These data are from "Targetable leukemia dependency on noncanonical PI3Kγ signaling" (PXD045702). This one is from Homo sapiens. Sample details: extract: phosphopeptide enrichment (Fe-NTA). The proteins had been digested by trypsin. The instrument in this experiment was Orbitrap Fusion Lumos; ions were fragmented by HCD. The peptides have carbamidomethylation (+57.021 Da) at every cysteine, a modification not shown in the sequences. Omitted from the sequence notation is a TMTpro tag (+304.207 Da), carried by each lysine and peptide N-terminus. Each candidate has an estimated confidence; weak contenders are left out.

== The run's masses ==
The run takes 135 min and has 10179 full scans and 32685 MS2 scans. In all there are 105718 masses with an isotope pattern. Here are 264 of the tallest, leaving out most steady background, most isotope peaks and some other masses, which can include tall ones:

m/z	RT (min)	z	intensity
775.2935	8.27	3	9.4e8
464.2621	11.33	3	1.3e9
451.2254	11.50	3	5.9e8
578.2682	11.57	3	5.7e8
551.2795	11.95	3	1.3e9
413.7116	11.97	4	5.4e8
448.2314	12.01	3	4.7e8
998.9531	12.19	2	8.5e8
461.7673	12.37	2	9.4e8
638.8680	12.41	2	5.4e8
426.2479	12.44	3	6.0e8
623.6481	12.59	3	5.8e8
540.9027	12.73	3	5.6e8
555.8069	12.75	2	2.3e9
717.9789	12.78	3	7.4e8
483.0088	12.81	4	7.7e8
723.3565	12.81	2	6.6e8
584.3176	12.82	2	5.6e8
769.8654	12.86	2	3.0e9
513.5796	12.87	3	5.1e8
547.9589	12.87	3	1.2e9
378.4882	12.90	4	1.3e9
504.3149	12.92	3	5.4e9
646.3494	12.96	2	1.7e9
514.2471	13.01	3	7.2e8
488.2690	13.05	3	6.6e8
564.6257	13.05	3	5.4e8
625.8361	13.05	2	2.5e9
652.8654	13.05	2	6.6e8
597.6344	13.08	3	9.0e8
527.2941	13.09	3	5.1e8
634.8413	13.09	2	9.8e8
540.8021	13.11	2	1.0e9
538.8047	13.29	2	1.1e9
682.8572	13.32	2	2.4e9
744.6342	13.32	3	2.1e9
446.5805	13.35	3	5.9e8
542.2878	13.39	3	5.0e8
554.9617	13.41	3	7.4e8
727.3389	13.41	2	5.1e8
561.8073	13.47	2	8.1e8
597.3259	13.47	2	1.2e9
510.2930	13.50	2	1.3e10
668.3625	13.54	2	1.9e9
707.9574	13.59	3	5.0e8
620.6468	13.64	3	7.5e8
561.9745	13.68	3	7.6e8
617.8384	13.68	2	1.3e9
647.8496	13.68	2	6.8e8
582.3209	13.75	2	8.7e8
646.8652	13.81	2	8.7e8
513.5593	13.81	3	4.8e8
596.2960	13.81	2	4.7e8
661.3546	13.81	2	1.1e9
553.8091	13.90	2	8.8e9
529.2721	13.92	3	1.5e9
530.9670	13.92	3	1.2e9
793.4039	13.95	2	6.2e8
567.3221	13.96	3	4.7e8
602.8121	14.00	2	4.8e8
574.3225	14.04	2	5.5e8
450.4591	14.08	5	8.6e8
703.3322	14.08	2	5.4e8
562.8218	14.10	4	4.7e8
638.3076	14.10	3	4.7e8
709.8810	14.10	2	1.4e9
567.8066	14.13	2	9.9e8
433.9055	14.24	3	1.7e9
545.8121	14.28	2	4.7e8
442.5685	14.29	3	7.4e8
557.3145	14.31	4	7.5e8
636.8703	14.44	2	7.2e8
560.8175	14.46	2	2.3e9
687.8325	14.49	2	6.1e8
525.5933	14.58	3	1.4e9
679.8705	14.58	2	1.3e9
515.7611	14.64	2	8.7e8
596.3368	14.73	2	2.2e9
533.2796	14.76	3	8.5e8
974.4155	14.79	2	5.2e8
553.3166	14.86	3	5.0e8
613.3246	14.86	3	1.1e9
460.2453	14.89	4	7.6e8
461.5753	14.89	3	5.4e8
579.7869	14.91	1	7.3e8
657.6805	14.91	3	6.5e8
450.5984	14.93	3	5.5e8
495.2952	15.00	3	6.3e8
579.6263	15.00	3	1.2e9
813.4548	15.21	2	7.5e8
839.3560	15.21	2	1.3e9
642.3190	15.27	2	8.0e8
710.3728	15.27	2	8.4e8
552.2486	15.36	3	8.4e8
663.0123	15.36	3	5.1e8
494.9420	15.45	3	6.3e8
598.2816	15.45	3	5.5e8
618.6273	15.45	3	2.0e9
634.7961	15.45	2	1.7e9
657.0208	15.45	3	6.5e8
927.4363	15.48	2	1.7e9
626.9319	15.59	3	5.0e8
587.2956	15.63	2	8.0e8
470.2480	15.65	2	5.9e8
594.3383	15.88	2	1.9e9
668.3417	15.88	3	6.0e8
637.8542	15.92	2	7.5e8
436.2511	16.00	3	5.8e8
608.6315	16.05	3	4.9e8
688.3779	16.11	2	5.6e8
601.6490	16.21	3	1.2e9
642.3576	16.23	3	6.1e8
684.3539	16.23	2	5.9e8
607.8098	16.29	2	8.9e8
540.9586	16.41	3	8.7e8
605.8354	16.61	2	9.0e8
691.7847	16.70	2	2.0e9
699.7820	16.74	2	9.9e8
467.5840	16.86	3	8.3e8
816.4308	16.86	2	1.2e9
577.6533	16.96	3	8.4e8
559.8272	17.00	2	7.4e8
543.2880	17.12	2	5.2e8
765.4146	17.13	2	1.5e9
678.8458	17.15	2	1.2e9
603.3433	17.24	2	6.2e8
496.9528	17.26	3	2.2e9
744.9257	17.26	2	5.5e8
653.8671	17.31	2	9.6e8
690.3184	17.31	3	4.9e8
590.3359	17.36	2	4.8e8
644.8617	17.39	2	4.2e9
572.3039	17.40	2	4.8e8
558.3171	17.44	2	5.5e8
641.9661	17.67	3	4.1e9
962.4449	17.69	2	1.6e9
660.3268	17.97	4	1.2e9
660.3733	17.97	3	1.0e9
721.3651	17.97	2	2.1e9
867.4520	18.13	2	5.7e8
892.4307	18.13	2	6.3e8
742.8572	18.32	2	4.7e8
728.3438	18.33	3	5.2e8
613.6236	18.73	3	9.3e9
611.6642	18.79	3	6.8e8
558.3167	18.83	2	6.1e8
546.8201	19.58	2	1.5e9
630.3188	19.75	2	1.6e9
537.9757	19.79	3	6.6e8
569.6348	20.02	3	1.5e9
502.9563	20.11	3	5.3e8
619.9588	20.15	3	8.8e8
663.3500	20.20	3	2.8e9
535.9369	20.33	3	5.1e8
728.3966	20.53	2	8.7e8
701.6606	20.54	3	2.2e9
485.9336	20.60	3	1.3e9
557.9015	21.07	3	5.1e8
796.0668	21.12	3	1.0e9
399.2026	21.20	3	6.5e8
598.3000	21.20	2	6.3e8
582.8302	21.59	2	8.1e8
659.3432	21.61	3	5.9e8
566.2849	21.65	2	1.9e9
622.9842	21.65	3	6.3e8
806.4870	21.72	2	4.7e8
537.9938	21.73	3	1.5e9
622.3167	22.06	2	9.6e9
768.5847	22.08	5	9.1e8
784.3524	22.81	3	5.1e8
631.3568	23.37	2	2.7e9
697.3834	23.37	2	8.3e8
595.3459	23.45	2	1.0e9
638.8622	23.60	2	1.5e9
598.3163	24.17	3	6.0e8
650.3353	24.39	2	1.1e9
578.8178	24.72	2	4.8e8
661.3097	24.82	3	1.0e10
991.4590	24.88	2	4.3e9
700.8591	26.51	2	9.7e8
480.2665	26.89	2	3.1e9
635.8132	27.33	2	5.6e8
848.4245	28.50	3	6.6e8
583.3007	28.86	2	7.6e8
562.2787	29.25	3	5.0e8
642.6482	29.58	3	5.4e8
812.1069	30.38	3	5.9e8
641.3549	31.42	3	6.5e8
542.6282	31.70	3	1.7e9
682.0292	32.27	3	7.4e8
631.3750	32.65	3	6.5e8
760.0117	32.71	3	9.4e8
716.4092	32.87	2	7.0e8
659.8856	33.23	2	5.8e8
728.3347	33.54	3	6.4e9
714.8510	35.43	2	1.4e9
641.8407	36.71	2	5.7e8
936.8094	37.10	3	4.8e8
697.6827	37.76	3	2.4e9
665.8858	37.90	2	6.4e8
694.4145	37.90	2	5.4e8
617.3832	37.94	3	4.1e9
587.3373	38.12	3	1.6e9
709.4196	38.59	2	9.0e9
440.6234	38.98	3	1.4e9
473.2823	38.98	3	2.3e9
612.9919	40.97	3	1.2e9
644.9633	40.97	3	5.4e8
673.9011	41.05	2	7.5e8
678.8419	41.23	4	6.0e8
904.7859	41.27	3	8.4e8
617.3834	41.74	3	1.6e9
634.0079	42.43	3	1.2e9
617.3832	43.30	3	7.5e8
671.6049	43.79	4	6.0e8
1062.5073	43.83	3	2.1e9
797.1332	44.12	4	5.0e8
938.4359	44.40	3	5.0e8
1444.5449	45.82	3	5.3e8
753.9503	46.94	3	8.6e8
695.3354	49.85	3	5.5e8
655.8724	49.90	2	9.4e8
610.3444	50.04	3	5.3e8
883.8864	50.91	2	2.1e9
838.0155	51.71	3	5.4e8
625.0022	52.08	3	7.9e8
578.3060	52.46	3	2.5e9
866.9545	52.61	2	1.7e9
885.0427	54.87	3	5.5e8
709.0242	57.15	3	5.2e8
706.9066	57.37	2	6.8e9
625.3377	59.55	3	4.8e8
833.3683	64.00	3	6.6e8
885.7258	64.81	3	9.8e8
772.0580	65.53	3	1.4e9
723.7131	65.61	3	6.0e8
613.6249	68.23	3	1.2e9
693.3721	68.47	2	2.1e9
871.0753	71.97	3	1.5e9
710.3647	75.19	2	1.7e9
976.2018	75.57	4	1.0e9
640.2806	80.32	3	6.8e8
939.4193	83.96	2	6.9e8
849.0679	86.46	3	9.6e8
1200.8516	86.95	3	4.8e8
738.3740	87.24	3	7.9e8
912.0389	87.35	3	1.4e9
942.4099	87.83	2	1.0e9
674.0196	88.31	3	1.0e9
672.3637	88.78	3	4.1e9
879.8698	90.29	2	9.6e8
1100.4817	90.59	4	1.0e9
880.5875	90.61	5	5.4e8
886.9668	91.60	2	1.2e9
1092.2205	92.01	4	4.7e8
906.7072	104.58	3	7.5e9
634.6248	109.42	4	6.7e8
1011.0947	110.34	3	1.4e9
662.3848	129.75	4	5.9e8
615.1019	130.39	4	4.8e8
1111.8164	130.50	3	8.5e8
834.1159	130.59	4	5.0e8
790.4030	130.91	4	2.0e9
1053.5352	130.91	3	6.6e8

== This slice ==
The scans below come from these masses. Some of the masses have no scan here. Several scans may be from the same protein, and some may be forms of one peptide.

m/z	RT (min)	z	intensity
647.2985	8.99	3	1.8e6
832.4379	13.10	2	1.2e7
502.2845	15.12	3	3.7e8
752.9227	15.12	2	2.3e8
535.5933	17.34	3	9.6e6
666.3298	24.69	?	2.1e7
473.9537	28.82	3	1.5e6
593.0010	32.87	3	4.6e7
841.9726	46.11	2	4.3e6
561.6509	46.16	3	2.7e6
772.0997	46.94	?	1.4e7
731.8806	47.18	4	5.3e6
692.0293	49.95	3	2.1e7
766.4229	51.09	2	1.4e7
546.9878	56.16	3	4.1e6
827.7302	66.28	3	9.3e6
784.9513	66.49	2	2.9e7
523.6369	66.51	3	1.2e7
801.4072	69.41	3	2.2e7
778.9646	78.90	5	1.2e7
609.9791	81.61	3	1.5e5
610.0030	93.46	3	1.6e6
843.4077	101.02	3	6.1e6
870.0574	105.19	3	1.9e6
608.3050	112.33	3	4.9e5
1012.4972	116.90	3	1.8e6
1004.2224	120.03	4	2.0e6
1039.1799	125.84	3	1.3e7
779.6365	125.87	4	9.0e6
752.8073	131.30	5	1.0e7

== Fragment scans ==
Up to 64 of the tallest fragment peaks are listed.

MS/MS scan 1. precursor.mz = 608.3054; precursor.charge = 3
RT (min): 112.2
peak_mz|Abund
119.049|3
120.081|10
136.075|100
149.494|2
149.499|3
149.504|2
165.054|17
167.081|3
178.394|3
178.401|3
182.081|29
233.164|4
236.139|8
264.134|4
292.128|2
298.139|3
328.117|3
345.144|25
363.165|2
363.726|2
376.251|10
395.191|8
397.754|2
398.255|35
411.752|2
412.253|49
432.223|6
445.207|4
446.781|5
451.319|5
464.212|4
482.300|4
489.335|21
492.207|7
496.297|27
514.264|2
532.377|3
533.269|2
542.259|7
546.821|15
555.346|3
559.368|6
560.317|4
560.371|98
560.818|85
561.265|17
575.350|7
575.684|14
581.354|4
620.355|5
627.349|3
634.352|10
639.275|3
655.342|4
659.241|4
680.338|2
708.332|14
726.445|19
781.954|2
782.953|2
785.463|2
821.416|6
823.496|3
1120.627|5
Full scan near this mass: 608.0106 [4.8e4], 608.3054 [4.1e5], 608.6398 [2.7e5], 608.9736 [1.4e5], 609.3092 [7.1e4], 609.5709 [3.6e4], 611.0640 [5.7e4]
Putative IDs:
#1 ALAPS(+79.97)PPAEFIYY	almost certain
Source protein: Isoform 4 of Methyl-CpG-binding domain protein 1 (MBD1, Q9UIS9-4) (or a close relative)
Marked peaks:
136.08 imm Y
560.37 b3
182.08 y1
345.14 y2
489.34 b2
726.45 b5-H3PO4
120.08 imm F
376.25 b1
395.19 int(PPAE)
542.26 int(PPAEF)
1120.63 b9-H3PO4
445.21 int(PAEF)
659.24 int(PS(+79.97)PPAE)
655.34 int(PPAEFI)
532.38 a3
298.14 int(PAE)
823.50 b6-H3PO4

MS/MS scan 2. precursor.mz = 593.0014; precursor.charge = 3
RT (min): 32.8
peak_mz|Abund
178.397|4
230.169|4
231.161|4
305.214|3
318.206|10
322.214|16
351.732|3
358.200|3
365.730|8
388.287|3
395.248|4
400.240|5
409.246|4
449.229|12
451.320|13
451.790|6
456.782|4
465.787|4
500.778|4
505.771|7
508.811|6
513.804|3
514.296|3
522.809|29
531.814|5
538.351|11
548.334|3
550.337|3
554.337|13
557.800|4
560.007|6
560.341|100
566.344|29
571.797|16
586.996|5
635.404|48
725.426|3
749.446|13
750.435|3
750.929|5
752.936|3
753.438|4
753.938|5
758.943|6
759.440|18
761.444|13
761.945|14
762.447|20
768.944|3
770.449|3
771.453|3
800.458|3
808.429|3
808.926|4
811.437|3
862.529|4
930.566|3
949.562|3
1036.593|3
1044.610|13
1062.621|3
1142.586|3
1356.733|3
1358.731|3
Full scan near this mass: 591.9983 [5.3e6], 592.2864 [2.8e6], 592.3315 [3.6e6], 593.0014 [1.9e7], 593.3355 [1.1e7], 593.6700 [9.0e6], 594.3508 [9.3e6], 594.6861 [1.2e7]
Putative IDs:
#1 RLS(+79.97)SSLNPSK	almost certain
Source protein: Serine/threonine-protein kinase ATR (ATR, Q13535)
Marked peaks:
560.34 p-H3PO4^3+
635.40 y3
522.81 b7-H3PO4^2+
322.21 b3-H3PO4^2+
571.80 b7^2+
451.32 y1
749.45 y4
1044.61 b7-H3PO4
449.23 b5-H2O^2+
538.35 y2
318.21 y3^2+
365.73 b4-H3PO4^2+
505.77 b6-H2O^2+
587.00 p-H2O^3+
465.79 b6-H3PO4^2+
409.25 b5-H3PO4^2+
231.16 b1^2+
862.53 y5
305.21 cleaved tag
1036.59 y7
930.57 b6-H3PO4
949.56 y6
1142.59 b7

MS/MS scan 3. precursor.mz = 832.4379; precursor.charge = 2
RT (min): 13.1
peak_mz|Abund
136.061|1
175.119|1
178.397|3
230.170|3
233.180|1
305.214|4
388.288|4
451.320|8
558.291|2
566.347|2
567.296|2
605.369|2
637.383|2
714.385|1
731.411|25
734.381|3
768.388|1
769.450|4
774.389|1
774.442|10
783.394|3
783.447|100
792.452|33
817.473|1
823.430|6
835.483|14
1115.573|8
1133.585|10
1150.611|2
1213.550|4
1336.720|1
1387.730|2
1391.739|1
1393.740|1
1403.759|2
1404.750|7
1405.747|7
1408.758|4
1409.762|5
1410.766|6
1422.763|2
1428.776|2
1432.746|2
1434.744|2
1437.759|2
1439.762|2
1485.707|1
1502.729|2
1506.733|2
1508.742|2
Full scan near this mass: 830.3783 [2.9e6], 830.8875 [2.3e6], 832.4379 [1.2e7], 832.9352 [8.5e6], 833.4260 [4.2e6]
Putative IDs:
#1 SGRGS(+79.97)PTADK	almost certain
Source protein: Isoform 2 of Zinc finger protein DPF3 (DPF3, Q92784-2) (or a close relative)
Marked peaks:
783.45 p-H3PO4^2+
731.41 b5-H3PO4
835.48 y5
1115.57 b9-H3PO4
451.32 y1
823.43 p-H2O^2+
1213.55 b9
305.21 cleaved tag
566.35 y2
605.37 b3
637.38 y3
558.29 b9-H3PO4^2+
817.47 y5-H2O

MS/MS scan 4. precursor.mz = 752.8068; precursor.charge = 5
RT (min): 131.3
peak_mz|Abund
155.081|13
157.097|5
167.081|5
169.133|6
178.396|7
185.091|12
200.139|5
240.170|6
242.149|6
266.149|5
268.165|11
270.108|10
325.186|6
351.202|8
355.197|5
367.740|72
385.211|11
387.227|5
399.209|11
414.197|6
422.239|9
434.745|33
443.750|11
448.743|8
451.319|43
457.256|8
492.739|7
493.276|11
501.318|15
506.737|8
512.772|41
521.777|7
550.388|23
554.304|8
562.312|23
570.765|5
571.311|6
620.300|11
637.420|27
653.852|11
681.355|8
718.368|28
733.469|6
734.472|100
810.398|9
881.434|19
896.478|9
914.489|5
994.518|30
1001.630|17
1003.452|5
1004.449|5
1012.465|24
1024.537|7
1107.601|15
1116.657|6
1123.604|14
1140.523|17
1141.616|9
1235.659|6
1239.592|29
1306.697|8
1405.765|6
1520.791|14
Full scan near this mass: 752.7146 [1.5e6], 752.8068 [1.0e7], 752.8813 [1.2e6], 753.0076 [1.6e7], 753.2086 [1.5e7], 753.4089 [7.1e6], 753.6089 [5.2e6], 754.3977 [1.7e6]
Putative IDs:
#1 EGASS(+79.97)PVQVPGPVAASTEALLQAVDPGLPSVK	more likely than not
#2 EGAS(+79.97)SPVQVPGPVAASTEALLQAVDPGLPSVK	less likely
Source protein: Isoform 4 of Methyl-CpG-binding domain protein 1 (MBD1, Q9UIS9-4) (or a close relative)
Marked peaks for the first candidate:
734.47 y4
367.74 y4^2+
451.32 y1
1239.59 b9
718.37 b5-H3PO4
637.42 y3
1012.47 b7
562.31 b3
550.39 y2
1001.63 y7
1140.52 b8
501.32 y7^2+
155.08 int(PG)
185.09 int(PS)
493.28 int(PGPVAA)
268.17 int(PVA)
270.11 int(DPG)
1141.62 b9-H3PO4
422.24 int(PGPVA)
351.20 int(VPGP)
242.15 int(LQ)
325.19 int(PVQ)
1116.66 y8
414.20 int(QAVD)
157.10 int(PS-CO)
355.20 int(GLPS)
167.08 int(PS-H2O)
914.49 b7-H3PO4

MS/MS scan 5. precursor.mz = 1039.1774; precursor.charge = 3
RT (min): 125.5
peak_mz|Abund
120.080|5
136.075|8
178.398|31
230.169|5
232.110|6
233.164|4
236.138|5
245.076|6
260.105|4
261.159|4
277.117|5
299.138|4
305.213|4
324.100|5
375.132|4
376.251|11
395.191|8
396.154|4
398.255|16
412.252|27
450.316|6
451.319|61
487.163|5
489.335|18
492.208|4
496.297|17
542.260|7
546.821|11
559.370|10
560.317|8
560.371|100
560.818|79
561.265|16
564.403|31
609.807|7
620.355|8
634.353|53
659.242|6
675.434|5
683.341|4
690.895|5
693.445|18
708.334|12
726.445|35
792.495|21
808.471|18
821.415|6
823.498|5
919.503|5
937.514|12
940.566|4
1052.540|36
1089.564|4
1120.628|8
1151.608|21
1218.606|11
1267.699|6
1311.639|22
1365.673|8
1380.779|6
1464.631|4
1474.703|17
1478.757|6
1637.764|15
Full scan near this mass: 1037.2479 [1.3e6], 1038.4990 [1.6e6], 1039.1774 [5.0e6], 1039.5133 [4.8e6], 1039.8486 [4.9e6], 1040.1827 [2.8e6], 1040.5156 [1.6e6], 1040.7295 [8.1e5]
Relative to scan 1, the neutral mass is about 1292.62 Da heavier. Shared peaks include scan 1's b1, b2 and b3. Moved by the same mass: scan 1's y1 to 1474.70 (y9 here), y2 to 1637.76 (y10 here).
Putative IDs:
#1 ALAPS(+79.97)PPAEFIYYCVDEDELK	almost certain
Source protein: Isoform 4 of Methyl-CpG-binding domain protein 1 (MBD1, Q9UIS9-4) (or a close relative)
Marked peaks:
560.37 b3
451.32 y1
1052.54 y6
726.45 b5-H3PO4
564.40 y2
1311.64 y8
1151.61 y7
489.34 b2
693.45 y3
808.47 y4
1474.70 y9
1637.76 y10
937.51 y5
376.25 b1
1218.61 b9
395.19 int(PPAE)
1120.63 b9-H3PO4
136.08 imm Y
1365.67 b10
542.26 int(PPAEF)
1380.78 b11-H3PO4
232.11 int(CV-CO)
1478.76 b11
1267.70 b10-H3PO4
245.08 int(DE)
659.24 int(PS(+79.97)PPAE)
487.16 int(YYC)
324.10 int(YC)
120.08 imm F
919.50 y5-H2O
823.50 b6-H3PO4
675.43 y3-H2O
277.12 int(EF)
233.16 int(FI-CO)
260.11 int(CV)
1089.56 b8
375.13 int(CVD)
261.16 int(FI)
305.21 cleaved tag

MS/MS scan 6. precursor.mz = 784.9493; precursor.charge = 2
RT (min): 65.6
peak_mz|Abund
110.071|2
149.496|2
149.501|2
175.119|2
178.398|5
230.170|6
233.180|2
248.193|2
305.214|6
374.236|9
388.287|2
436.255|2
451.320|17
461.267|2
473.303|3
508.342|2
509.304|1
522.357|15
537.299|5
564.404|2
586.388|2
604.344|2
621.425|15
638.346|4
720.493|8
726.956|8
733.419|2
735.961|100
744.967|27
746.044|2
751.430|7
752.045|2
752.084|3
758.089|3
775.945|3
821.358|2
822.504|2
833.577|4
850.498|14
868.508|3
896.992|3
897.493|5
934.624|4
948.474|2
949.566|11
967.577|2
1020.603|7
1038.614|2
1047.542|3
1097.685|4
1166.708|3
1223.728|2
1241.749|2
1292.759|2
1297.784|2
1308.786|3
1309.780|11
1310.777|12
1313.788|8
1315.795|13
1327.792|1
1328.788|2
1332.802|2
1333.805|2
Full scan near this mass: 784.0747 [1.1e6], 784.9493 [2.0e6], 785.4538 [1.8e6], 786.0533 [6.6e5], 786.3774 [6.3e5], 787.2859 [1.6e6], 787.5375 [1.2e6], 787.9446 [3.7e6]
Putative IDs:
#1 S(+79.97)YTLVVAK	almost certain
Source protein: Band 4.1-like protein 2 (EPB41L2, O43491)
Marked peaks:
735.96 p-H3PO4^2+
451.32 y1
621.43 y3
522.36 y2
850.50 b5-H3PO4
949.57 b6-H3PO4
720.49 y4
1020.60 b7-H3PO4
751.43 b4-H3PO4
305.21 cleaved tag
537.30 b2-H3PO4
934.62 y6
833.58 y5
638.35 b3-H3PO4
1097.69 y7
775.95 p-H2O^2+
1047.54 b6
948.47 b5

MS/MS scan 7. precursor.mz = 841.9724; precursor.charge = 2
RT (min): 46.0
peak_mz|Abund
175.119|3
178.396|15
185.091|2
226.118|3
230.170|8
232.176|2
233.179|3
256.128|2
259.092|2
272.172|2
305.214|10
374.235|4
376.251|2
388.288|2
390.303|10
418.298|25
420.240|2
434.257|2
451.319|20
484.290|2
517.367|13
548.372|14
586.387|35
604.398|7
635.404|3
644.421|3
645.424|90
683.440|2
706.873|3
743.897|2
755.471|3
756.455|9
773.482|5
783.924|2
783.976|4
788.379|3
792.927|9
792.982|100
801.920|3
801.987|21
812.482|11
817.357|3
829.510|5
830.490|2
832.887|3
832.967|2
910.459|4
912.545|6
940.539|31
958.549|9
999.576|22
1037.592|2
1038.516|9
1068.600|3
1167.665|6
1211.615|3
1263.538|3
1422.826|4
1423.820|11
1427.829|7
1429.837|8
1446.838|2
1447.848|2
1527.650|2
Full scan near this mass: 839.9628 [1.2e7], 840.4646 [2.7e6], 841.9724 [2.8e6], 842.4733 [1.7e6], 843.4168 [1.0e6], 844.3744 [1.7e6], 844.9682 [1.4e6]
Putative IDs:
#1 LVS(+79.97)PEQPPK	almost certain
Source protein: Band 4.1-like protein 2 (EPB41L2, O43491)
Marked peaks:
792.98 p-H3PO4^2+
645.42 y3
586.39 b3-H3PO4
940.54 b6-H3PO4
418.30 b1
999.58 y6
451.32 y1
548.37 y2
517.37 b2
812.48 b5-H3PO4
305.21 cleaved tag
390.30 a1
756.46 y4-NH3
1038.52 b6
1167.67 y8-H3PO4
773.48 y4
910.46 b5
755.47 y4-H2O
1068.60 y7-H3PO4
226.12 int(QP)
683.44 b4-H3PO4
1037.59 b7-H3PO4
832.97 p-H2O^2+

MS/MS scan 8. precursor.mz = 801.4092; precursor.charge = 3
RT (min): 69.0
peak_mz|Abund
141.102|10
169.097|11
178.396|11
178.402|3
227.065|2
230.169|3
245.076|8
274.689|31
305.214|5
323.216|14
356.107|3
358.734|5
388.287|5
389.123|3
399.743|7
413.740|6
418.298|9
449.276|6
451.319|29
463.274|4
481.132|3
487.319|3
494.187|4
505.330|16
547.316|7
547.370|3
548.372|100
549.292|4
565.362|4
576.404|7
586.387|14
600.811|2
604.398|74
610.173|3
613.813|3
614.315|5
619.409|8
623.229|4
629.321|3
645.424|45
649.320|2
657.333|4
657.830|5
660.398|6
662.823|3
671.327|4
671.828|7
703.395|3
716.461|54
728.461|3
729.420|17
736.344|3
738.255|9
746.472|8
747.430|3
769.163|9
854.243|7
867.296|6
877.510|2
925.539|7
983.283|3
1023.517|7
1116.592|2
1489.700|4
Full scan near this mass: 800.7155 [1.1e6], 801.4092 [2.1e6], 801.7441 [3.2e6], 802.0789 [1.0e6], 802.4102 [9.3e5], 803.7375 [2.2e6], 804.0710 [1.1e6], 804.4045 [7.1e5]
Putative IDs:
#1 GGQLS(+79.97)PVCN(+0.98)GGIMTPPK	highly likely
Source protein: G1/S-specific cyclin-E2 (CCNE2, O96020)
Marked peaks:
548.37 y2
645.42 y3
274.69 y2^2+
451.32 y1
729.42 b5-H3PO4
323.22 y3^2+
746.47 y4
925.54 b7-H3PO4
1023.52 b7
547.32 b3
660.40 b4
305.21 cleaved tag
728.46 y4-H2O
877.51 y5

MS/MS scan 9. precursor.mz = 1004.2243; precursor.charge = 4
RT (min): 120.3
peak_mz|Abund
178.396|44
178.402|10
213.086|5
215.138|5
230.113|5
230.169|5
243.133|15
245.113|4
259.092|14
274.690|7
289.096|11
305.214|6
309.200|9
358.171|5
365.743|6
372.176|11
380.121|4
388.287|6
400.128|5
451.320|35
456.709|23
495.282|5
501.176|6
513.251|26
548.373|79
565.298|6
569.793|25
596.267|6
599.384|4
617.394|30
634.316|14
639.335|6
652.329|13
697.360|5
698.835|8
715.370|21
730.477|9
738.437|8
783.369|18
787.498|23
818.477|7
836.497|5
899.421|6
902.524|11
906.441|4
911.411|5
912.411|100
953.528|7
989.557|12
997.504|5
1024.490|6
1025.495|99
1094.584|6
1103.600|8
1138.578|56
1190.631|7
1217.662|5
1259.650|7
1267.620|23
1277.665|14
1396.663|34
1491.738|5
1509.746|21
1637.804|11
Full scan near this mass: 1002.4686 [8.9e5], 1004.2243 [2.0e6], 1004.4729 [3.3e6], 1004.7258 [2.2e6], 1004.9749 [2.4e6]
Putative IDs:
#1 MESMEIIEEIQCQTQQENLSSNSDGIS(+79.97)PK	almost certain
Source protein: Serine/threonine-protein kinase ATR (ATR, Q13535)
Marked peaks:
912.41 b5
1025.50 b6
548.37 y2
1138.58 b7
451.32 y1
1396.66 b9
617.39 y3-H3PO4
787.50 y5-H3PO4
1267.62 b8
1509.75 b10
715.37 y3
783.37 b4
243.13 int(EI)
1277.67 y10-H3PO4
634.32 b3-H2O
259.09 int(EE)
652.33 b3
989.56 y7-H3PO4
289.10 int(QC)
902.52 y6-H3PO4
1637.80 b11
372.18 int(IEE)
730.48 y4-H3PO4
309.20 y3-H3PO4^2+
1103.60 y8-H3PO4
274.69 y2^2+
1190.63 y9-H3PO4
565.30 b2
305.21 cleaved tag
365.74 y4-H3PO4^2+
639.34 y10-H3PO4^2+
495.28 y7-H3PO4^2+
230.11 int(QT)
997.50 a6
697.36 y3-H2O
215.14 int(EI-CO)
358.17 int(QTQ)
1491.74 b10-H2O

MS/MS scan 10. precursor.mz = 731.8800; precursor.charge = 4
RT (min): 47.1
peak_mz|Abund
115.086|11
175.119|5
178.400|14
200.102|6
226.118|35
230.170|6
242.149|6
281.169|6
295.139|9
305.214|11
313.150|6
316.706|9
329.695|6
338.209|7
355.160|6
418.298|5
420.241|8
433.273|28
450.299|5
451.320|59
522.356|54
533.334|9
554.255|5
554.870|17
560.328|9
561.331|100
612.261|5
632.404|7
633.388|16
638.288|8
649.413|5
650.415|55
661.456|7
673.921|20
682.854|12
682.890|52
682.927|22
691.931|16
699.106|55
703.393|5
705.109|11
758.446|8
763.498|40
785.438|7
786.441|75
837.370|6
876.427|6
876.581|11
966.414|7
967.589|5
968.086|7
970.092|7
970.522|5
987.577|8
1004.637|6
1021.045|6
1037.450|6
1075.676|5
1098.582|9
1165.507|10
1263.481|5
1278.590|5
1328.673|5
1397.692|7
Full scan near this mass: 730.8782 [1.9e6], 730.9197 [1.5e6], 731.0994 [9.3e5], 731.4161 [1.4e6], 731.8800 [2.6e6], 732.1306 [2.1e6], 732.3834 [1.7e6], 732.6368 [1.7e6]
Putative IDs:
#1 QQPQPSQTES(+79.97)PQEAQIIQAK	highly likely
Source protein: G1/S-specific cyclin-E2 (CCNE2, O96020)
Marked peaks:
561.33 b2
786.44 b4
451.32 y1
650.42 y3
522.36 y2
763.50 y4
226.12 int(QP)
433.27 b1
633.39 y3-NH3
876.58 y5
305.21 cleaved tag
1098.58 b7
295.14 int(QPS-H2O)
533.33 a2
758.45 a4
1397.69 b10-H3PO4
632.40 y3-H2O
1021.05 y16-H3PO4^2+
313.15 int(QPS)
355.16 int(PQE)
242.15 int(QI)
1004.64 y6
200.10 int(AQ)
970.52 b6
1328.67 b9
554.26 int(PQEAQ)
1075.68 y7

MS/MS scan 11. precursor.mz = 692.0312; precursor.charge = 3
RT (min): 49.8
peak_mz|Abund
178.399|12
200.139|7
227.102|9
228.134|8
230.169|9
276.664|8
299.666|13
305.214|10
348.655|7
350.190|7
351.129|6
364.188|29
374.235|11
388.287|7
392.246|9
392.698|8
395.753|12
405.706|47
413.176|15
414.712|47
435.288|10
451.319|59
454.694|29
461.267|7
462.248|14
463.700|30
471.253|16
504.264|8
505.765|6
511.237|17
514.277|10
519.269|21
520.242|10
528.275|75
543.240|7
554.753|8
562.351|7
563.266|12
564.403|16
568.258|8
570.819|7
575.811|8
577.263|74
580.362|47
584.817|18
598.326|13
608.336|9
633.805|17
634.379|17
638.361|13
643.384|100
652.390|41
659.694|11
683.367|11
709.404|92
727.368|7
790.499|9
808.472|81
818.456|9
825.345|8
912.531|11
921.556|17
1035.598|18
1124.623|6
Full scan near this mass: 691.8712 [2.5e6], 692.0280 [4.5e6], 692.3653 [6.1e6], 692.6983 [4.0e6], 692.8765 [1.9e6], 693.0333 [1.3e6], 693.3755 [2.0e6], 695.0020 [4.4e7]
Putative IDs:
#1 SS(+79.97)HETLNIVEEK	more likely than not
#2 S(+79.97)SHETLNIVEEK	less likely
Source protein: Band 4.1-like protein 2 (EPB41L2, O43491)
Marked peaks for the first candidate:
709.40 y3
808.47 y4
528.28 b7-H3PO4^2+
577.26 b7^2+
451.32 y1
414.71 b5-H3PO4^2+
580.36 y2
463.70 b5^2+
454.69 b5-H2O^2+
364.19 b4-H3PO4^2+
1035.60 y6
584.82 b8-H3PO4^2+
633.81 b8^2+
511.24 b6-H2O^2+
921.56 y5
471.25 b6-H3PO4^2+
413.18 b4^2+
299.67 b3-H3PO4^2+
598.33 b3-H3PO4
305.21 cleaved tag
520.24 b6^2+
392.25 b1
228.13 int(LN)
568.26 b7-H2O^2+
825.35 b4
562.35 y2-H2O
461.27 b2-H3PO4
727.37 b4-H3PO4
200.14 int(LN-CO)
348.66 b3^2+

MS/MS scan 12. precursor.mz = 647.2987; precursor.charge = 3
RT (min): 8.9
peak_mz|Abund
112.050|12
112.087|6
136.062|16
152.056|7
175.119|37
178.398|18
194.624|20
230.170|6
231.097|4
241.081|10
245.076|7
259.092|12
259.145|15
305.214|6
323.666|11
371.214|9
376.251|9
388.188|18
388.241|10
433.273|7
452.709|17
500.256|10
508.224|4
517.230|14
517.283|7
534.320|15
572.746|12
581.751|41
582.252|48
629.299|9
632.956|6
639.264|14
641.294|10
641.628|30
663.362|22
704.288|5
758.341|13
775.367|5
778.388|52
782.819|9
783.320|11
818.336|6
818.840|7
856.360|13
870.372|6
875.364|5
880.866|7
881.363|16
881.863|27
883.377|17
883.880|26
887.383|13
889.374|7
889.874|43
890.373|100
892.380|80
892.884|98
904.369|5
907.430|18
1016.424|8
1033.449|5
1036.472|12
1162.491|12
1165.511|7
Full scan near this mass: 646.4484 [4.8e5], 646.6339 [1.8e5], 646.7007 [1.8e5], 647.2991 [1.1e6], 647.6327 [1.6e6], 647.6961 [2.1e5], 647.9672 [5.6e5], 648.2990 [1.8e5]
Putative IDs:
#1 AGTEDEEEEEEGRR	almost certain
Source protein: Proteasome assembly chaperone 1 (PSMG1, O95456)
Marked peaks:
778.39 b5
582.25 y9^2+ M+1
581.75 y9^2+
175.12 y1
641.63 p-NH3^3+
663.36 b4
194.62 y3^2+
907.43 b6
388.19 y6^2+
452.71 y7^2+
534.32 b3
259.15 y4^2+
517.23 y8^2+
639.26 y10^2+
887.38 y7-NH3
758.34 y6-NH3
1162.49 y9
1036.47 b7
572.75 y9-H2O^2+
259.09 int(EE)
783.32 y13^2+ M+1
323.67 y5^2+
641.29 p-H2O^3+
241.08 int(EE-H2O)
388.24 y3
500.26 y4-NH3
376.25 b1
371.21 y3-NH3
782.82 y13^2+
629.30 y5-NH3
1016.42 y8-NH3
433.27 b2
245.08 int(ED)
517.28 y4
1165.51 b8
112.09 imm R-NH3
305.21 cleaved tag
775.37 y6
1033.45 y8
508.22 y8-H2O^2+
231.10 int(TE)

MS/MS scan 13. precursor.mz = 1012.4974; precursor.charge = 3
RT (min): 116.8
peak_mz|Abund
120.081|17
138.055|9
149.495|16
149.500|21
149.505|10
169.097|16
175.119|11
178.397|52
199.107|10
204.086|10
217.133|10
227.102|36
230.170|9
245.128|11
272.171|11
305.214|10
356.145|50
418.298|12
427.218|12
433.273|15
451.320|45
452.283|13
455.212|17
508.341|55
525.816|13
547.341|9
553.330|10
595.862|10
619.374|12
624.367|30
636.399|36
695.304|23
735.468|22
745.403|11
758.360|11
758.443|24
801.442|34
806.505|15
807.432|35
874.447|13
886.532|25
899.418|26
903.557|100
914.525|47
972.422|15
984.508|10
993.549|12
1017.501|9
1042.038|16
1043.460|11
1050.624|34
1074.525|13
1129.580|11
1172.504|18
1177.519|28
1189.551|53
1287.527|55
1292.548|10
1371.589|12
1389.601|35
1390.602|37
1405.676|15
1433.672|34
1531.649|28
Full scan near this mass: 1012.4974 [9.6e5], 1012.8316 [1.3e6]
Putative IDs:
#1 LES(+79.97)EEAEDPFPEEVFPAVQGK	almost certain
Source protein: T-cell activation Rho GTPase-activating protein (TAGAP, Q8N103)
Marked peaks:
903.56 y6
508.34 y2
1287.53 b8
1189.55 b8-H3PO4
356.15 int(PEE)
451.32 y1
636.40 y3
227.10 int(PE)
1433.67 b10-H3PO4
1050.62 y7
1531.65 b10
886.53 y6-NH3
735.47 y4
1172.50 b7
120.08 imm F
455.21 int(PEEV)
169.10 int(PA)
972.42 b5
806.51 y5
525.82 y7^2+
874.45 b5-H3PO4
1074.53 b7-H3PO4
452.28 y6^2+
619.37 y3-NH3
418.30 b1
245.13 int(PF)
745.40 b4-H3PO4
1043.46 b6
305.21 cleaved tag
199.11 int(PE-CO)
217.13 int(PF-CO)
547.34 b2

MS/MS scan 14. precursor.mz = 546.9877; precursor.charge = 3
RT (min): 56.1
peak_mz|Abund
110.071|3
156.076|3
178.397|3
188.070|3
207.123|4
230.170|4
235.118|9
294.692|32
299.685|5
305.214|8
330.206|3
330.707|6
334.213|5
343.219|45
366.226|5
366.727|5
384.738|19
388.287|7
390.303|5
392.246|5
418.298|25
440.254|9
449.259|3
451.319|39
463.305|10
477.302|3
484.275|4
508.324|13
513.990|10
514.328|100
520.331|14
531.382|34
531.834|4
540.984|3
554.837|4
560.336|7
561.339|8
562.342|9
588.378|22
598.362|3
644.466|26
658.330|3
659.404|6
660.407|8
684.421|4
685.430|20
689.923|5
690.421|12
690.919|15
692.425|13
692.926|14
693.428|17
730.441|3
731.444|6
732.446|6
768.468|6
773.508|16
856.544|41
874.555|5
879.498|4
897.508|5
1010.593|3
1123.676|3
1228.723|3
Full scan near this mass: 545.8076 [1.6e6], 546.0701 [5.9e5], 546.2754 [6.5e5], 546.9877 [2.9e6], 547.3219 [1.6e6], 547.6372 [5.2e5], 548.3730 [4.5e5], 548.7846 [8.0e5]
Putative IDs:
#1 IIIET(+79.97)PHK	almost certain
Source protein: G1/S-specific cyclin-E2 (CCNE2, O96020)
Marked peaks:
514.33 p-H3PO4^3+
343.22 y3^2+
856.54 b5-H3PO4
451.32 y1
531.38 b2
294.69 y2^2+
644.47 b3
418.30 b1
588.38 y2
685.43 y3
384.74 y4-H3PO4^2+
773.51 b4
562.34 y7-H3PO4^2+
235.12 int(PH)
305.21 cleaved tag
768.47 y4-H3PO4
390.30 a1
897.51 y5-H3PO4
207.12 int(PH-CO)
449.26 y5-H3PO4^2+
110.07 imm H
1123.68 y7-H3PO4
1010.59 y6-H3PO4
540.98 p-H2O^3+

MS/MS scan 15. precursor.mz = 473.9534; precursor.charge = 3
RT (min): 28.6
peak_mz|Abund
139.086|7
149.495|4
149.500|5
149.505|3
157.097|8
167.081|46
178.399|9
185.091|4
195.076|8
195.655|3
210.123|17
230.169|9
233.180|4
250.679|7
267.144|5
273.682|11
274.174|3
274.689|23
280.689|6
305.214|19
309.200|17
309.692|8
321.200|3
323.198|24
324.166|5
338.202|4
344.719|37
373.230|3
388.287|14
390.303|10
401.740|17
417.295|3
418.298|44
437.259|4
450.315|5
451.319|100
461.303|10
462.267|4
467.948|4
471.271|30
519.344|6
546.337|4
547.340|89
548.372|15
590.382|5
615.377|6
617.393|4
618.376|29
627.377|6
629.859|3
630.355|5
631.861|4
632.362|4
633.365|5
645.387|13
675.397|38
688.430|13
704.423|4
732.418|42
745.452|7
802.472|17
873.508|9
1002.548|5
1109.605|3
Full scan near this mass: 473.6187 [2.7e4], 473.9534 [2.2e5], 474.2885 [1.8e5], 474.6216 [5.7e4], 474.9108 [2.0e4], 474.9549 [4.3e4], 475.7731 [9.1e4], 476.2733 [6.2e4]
Putative IDs:
#1 LEAVDHK	highly likely
Source protein: Coiled-coil domain-containing protein 192 (CCDC192, P0DO97)
Marked peaks:
451.32 y1
547.34 b2
418.30 b1
618.38 b3
305.21 cleaved tag
401.74 y4^2+
802.47 y4
390.30 a1
873.51 y5
519.34 a2
1002.55 y6
590.38 a3
467.95 p-H2O^3+
437.26 y5^2+

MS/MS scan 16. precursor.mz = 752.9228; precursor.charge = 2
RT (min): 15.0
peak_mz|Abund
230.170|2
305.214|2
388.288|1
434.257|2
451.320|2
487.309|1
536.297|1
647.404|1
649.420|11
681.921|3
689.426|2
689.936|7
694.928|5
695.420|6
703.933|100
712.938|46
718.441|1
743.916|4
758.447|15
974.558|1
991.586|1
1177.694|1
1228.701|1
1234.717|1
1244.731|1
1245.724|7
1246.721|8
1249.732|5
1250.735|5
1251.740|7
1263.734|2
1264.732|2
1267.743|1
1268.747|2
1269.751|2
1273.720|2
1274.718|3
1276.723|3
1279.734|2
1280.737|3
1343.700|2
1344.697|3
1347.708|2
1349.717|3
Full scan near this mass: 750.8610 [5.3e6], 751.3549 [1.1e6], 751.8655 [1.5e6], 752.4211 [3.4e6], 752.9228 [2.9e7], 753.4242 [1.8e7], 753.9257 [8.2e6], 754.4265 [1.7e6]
Putative IDs:
#1 EVRS(+79.97)PTK	almost certain
Source protein: Band 4.1-like protein 2 (EPB41L2, O43491)
Marked peaks:
703.93 p-H3PO4^2+
758.45 b4-H3PO4
649.42 y3
743.92 p-H2O^2+
689.43 b3
451.32 y1
434.26 b1
305.21 cleaved tag
718.44 y4-H3PO4
487.31 y6-H3PO4^2+
536.30 y6^2+

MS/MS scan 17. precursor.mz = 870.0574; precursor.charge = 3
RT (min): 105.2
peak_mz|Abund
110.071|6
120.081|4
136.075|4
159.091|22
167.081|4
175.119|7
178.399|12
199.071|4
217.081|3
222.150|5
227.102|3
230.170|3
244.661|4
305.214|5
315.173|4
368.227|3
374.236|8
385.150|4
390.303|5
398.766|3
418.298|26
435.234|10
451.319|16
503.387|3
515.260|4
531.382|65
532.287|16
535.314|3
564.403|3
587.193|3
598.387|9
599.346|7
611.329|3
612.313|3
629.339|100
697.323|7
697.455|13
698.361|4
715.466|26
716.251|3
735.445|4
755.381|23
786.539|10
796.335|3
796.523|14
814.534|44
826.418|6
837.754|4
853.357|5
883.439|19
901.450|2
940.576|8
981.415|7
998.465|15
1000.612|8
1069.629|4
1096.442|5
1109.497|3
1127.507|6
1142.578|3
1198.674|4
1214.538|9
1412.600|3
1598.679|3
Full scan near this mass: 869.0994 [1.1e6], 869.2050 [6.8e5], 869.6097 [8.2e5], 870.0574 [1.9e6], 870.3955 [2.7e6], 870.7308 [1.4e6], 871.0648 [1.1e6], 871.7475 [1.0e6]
Putative IDs:
#1 LLPSVWS(+79.97)ESEDGAGS(+79.97)PPPYR	highly likely
Source protein: Isoform 4 of Methyl-CpG-binding domain protein 1 (MBD1, Q9UIS9-4) (or a close relative)
Marked peaks:
629.34 y5
531.38 b2
814.53 b5
418.30 b1
715.47 b4
755.38 y7-H3PO4
159.09 imm W
883.44 y9-H3PO4
532.29 y4
998.47 y10-H3PO4
796.52 b5-H2O
697.46 b4-H2O
786.54 a5
435.23 y3
1214.54 y12-H3PO4
1000.61 b6
175.12 y1
981.42 y9
826.42 y8-H3PO4
1127.51 y11-H3PO4
1096.44 y10
305.21 cleaved tag
390.30 a1
853.36 y7
1069.63 b7-H3PO4
515.26 y4-NH3
199.07 int(ES-H2O)
1198.67 b8-H3PO4
136.08 imm Y
698.36 y6-H3PO4
315.17 y5^2+
796.34 y6
612.31 y5-NH3
217.08 int(ES)
503.39 a2

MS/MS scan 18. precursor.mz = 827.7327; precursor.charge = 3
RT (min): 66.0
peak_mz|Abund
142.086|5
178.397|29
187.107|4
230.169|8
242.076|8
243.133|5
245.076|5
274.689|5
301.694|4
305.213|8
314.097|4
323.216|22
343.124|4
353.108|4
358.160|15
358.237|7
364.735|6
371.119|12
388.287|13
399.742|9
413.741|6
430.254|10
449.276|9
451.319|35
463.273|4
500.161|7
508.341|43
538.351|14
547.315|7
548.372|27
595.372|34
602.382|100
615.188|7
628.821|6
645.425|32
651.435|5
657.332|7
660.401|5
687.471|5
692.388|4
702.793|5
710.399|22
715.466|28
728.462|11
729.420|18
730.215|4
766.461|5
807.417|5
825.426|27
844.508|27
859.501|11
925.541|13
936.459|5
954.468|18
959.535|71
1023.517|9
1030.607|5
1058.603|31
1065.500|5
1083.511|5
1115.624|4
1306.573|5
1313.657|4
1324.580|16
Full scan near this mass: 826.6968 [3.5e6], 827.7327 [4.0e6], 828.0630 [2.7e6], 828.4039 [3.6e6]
Compared with scan 8, the neutral mass is about 78.97 Da heavier. Recurring here: that scan's b3, b4, b7, y1, y2, y2^2+, y3 and y3^2+.
Putative IDs:
#1 GGQLS(+79.97)PVCNGGIMT(+79.97)PPK	almost certain
Source protein: G1/S-specific cyclin-E2 (CCNE2, O96020)
Marked peaks:
451.32 y1
645.43 y3
548.37 y2
323.22 y3^2+
729.42 b5-H3PO4
925.54 b7-H3PO4
859.50 y5-H3PO4
728.46 y4-H3PO4
430.25 y5-H3PO4^2+
1023.52 b7
305.21 cleaved tag
547.32 b3
364.74 y4-H3PO4^2+
660.40 b4
274.69 y2^2+
1313.66 b11-H3PO4

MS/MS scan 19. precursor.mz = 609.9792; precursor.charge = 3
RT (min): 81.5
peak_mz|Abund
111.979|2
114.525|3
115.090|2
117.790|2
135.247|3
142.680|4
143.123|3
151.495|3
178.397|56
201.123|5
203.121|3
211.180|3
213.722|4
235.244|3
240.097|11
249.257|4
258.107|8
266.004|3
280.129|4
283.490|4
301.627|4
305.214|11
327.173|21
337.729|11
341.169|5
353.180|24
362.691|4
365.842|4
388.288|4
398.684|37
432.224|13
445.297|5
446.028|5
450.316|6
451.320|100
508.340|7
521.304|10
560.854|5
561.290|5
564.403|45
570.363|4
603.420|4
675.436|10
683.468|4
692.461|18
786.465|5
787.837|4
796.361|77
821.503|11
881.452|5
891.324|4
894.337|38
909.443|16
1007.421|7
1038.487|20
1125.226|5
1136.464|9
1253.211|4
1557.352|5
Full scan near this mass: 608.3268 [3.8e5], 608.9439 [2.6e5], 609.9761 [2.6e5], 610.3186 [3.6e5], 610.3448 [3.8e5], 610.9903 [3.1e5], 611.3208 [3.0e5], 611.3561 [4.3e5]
Putative IDs:
#1 FS(+79.97)CDIEQLK	almost certain
Source protein: SPATS2-like protein (SPATS2L, Q9NUQ6)
Marked peaks:
451.32 y1
796.36 b4-H3PO4
564.40 y2
894.34 b4
1038.49 b6-H3PO4
692.46 y3
909.44 b5-H3PO4
821.50 y4
305.21 cleaved tag
240.10 int(EQ-H2O)
675.44 y3-NH3
521.30 b2-H3PO4
1136.46 b6
258.11 int(EQ)
1007.42 b5

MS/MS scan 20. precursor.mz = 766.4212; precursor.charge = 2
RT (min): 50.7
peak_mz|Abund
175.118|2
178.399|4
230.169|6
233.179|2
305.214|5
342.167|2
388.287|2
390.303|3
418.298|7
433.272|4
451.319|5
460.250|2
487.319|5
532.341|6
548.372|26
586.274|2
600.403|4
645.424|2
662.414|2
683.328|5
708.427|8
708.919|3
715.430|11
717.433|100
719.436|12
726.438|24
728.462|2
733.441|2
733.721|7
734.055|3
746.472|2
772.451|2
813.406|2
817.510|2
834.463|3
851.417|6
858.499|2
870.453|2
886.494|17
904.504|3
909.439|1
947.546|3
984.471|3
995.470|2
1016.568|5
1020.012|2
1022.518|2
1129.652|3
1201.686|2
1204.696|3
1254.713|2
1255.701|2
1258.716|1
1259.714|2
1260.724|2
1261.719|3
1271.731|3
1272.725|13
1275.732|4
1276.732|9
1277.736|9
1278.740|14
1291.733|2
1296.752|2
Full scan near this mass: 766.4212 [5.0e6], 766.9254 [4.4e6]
Putative IDs:
#1 LS(+79.97)LDGNPK	almost certain
Source protein: SPATS2-like protein (SPATS2L, Q9NUQ6)
Marked peaks:
717.43 p-H3PO4^2+
548.37 y2
886.49 b6-H3PO4
719.44 y4
715.43 b4-H3PO4
418.30 b1
305.21 cleaved tag
487.32 b2-H3PO4
1016.57 y7-H3PO4
451.32 y1
600.40 b3-H3PO4
984.47 b6
834.46 y5
947.55 y6
390.30 a1
772.45 b5-H3PO4
813.41 b4
662.41 y3

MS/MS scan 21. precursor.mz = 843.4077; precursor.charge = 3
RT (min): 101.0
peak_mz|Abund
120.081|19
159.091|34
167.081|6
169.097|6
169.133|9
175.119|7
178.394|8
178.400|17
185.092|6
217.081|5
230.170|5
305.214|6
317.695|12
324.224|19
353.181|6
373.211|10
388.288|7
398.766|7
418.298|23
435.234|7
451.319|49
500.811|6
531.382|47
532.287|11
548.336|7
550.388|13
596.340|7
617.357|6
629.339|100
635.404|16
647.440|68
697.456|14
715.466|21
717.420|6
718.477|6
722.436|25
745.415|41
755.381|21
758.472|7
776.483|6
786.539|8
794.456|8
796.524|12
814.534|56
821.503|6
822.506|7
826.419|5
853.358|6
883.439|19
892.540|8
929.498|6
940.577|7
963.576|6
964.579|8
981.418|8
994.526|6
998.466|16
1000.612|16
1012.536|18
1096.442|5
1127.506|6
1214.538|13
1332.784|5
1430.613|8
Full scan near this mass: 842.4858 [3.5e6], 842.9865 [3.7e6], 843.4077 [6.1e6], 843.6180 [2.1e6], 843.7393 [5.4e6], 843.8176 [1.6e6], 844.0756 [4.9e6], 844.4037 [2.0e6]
Compared with scan 17, this peptide measures about 79.95 Da lighter. Recurring here: scan 17's b6, y1, y3, y4, y5, y7, y9 and y10.
Putative IDs:
#1 LLPSVWSESEDGAGS(+79.97)PPPYR	almost certain
Source protein: Isoform 4 of Methyl-CpG-binding domain protein 1 (MBD1, Q9UIS9-4) (or a close relative)
Marked peaks:
629.34 y5
814.53 b5
531.38 b2
159.09 imm W
418.30 b1
715.47 b4
755.38 y7-H3PO4
883.44 y9-H3PO4
1000.61 b6
998.47 y10-H3PO4
697.46 b4-H2O
1214.54 y12-H3PO4
796.52 b5-H2O
532.29 y4
981.42 y9
1430.61 y14-H3PO4
786.54 a5
175.12 y1
435.23 y3
305.21 cleaved tag
167.08 int(PS-H2O)
853.36 y7
1127.51 y11-H3PO4
185.09 int(PS)
217.08 int(SE)
826.42 y8-H3PO4
1096.44 y10

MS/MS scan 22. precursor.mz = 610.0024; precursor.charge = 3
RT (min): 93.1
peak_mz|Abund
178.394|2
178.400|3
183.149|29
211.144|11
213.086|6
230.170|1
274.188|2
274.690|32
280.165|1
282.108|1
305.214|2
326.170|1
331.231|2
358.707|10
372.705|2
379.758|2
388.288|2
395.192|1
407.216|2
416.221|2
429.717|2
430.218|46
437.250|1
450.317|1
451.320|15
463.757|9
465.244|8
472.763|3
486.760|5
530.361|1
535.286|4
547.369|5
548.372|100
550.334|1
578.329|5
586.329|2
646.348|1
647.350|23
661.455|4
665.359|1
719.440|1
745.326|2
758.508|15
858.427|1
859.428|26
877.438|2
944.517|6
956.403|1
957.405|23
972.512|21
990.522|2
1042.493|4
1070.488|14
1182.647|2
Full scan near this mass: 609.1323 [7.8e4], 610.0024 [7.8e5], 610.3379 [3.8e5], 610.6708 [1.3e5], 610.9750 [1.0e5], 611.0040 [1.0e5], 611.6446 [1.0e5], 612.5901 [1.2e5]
Putative IDs:
#1 CLS(+79.97)PDLPLPK	almost certain
Source protein: Zinc finger protein GLIS2 (GLIS2, Q9BZE0)
Marked peaks:
548.37 y2
274.69 y2^2+
183.15 int(LP-CO)
859.43 b5-H3PO4
957.41 b5
647.35 b3-H3PO4
972.51 b6-H3PO4
758.51 y4
451.32 y1
1070.49 b6
211.14 int(LP)
465.24 b1
213.09 int(PD)
578.33 b2
661.46 y3
1042.49 a6
305.21 cleaved tag
379.76 y4^2+
331.23 y3^2+
1182.65 b8-H3PO4
745.33 b3
437.25 a1
326.17 int(PDL)
530.36 y2-H2O
550.33 a2

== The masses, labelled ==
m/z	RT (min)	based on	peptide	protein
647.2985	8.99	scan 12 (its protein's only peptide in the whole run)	AGTEDEEEEEEGRR	PSMG1 (rests on one peptide)
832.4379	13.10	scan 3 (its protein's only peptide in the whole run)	SGRGS(+79.97)PTADK	DPF3 (or a close relative) (rests on one peptide)
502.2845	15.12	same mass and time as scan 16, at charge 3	EVRS(+79.97)PTK	EPB41L2
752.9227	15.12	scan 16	EVRS(+79.97)PTK	EPB41L2
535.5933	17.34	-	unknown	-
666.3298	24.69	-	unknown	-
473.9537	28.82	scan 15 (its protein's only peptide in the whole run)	LEAVDHK	CCDC192 (rests on one peptide)
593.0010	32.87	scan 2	RLS(+79.97)SSLNPSK	ATR
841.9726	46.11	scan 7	LVS(+79.97)PEQPPK	EPB41L2
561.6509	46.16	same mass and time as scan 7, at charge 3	LVS(+79.97)PEQPPK	EPB41L2
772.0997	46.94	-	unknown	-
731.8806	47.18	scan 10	QQPQPSQTES(+79.97)PQEAQIIQAK	CCNE2
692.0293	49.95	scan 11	SS(+79.97)HETLNIVEEK (site uncertain)	EPB41L2
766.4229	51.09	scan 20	LS(+79.97)LDGNPK	SPATS2L
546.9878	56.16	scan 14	IIIET(+79.97)PHK	CCNE2
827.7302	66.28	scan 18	GGQLS(+79.97)PVCNGGIMT(+79.97)PPK	CCNE2
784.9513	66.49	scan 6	S(+79.97)YTLVVAK	EPB41L2
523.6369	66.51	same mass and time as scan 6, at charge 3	S(+79.97)YTLVVAK	EPB41L2
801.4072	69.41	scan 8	GGQLS(+79.97)PVCN(+0.98)GGIMTPPK	CCNE2
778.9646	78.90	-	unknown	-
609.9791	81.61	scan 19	FS(+79.97)CDIEQLK	SPATS2L
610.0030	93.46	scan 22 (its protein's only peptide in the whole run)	CLS(+79.97)PDLPLPK	GLIS2 (rests on one peptide)
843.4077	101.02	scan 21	LLPSVWSESEDGAGS(+79.97)PPPYR	MBD1 (or a close relative)
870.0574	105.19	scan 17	LLPSVWS(+79.97)ESEDGAGS(+79.97)PPPYR	MBD1 (or a close relative)
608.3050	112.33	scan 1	ALAPS(+79.97)PPAEFIYY	MBD1 (or a close relative)
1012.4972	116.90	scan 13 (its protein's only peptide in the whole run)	LES(+79.97)EEAEDPFPEEVFPAVQGK	TAGAP (rests on one peptide)
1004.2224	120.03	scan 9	MESMEIIEEIQCQTQQENLSSNSDGIS(+79.97)PK	ATR
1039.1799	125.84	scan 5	ALAPS(+79.97)PPAEFIYYCVDEDELK	MBD1 (or a close relative)
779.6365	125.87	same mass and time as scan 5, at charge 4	ALAPS(+79.97)PPAEFIYYCVDEDELK	MBD1 (or a close relative)
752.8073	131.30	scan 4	EGASS(+79.97)PVQVPGPVAASTEALLQAVDPGLPSVK (site uncertain)	MBD1 (or a close relative)

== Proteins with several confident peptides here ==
- Scans 1, 4, 5, 17 and 21: 4 peptides of Isoform 4 of Methyl-CpG-binding domain protein 1 (MBD1, Q9UIS9-4). These scans cover residues 307-327, 329-348 and 405-436 of its 503 residues. Each could also come from a close relative.
- Scans 2 and 9: 2 peptides of Serine/threonine-protein kinase ATR (ATR, Q13535). These scans cover residues 402-430 and 433-442 of its 2644 residues.
- Scans 6, 7, 11 and 16: 4 peptides of Band 4.1-like protein 2 (EPB41L2, O43491). These scans cover residues 87-94, 497-505, 595-601 and 682-693 of its 1005 residues.
- Scans 8, 10, 14 and 18: 3 peptides of G1/S-specific cyclin-E2 (CCNE2, O96020). These scans cover residues 12-31, 70-77 and 379-395 of its 404 residues.
- Scans 19 and 20: 2 peptides of SPATS2-like protein (SPATS2L, Q9NUQ6). These scans cover residues 158-165 and 337-345 of its 558 residues.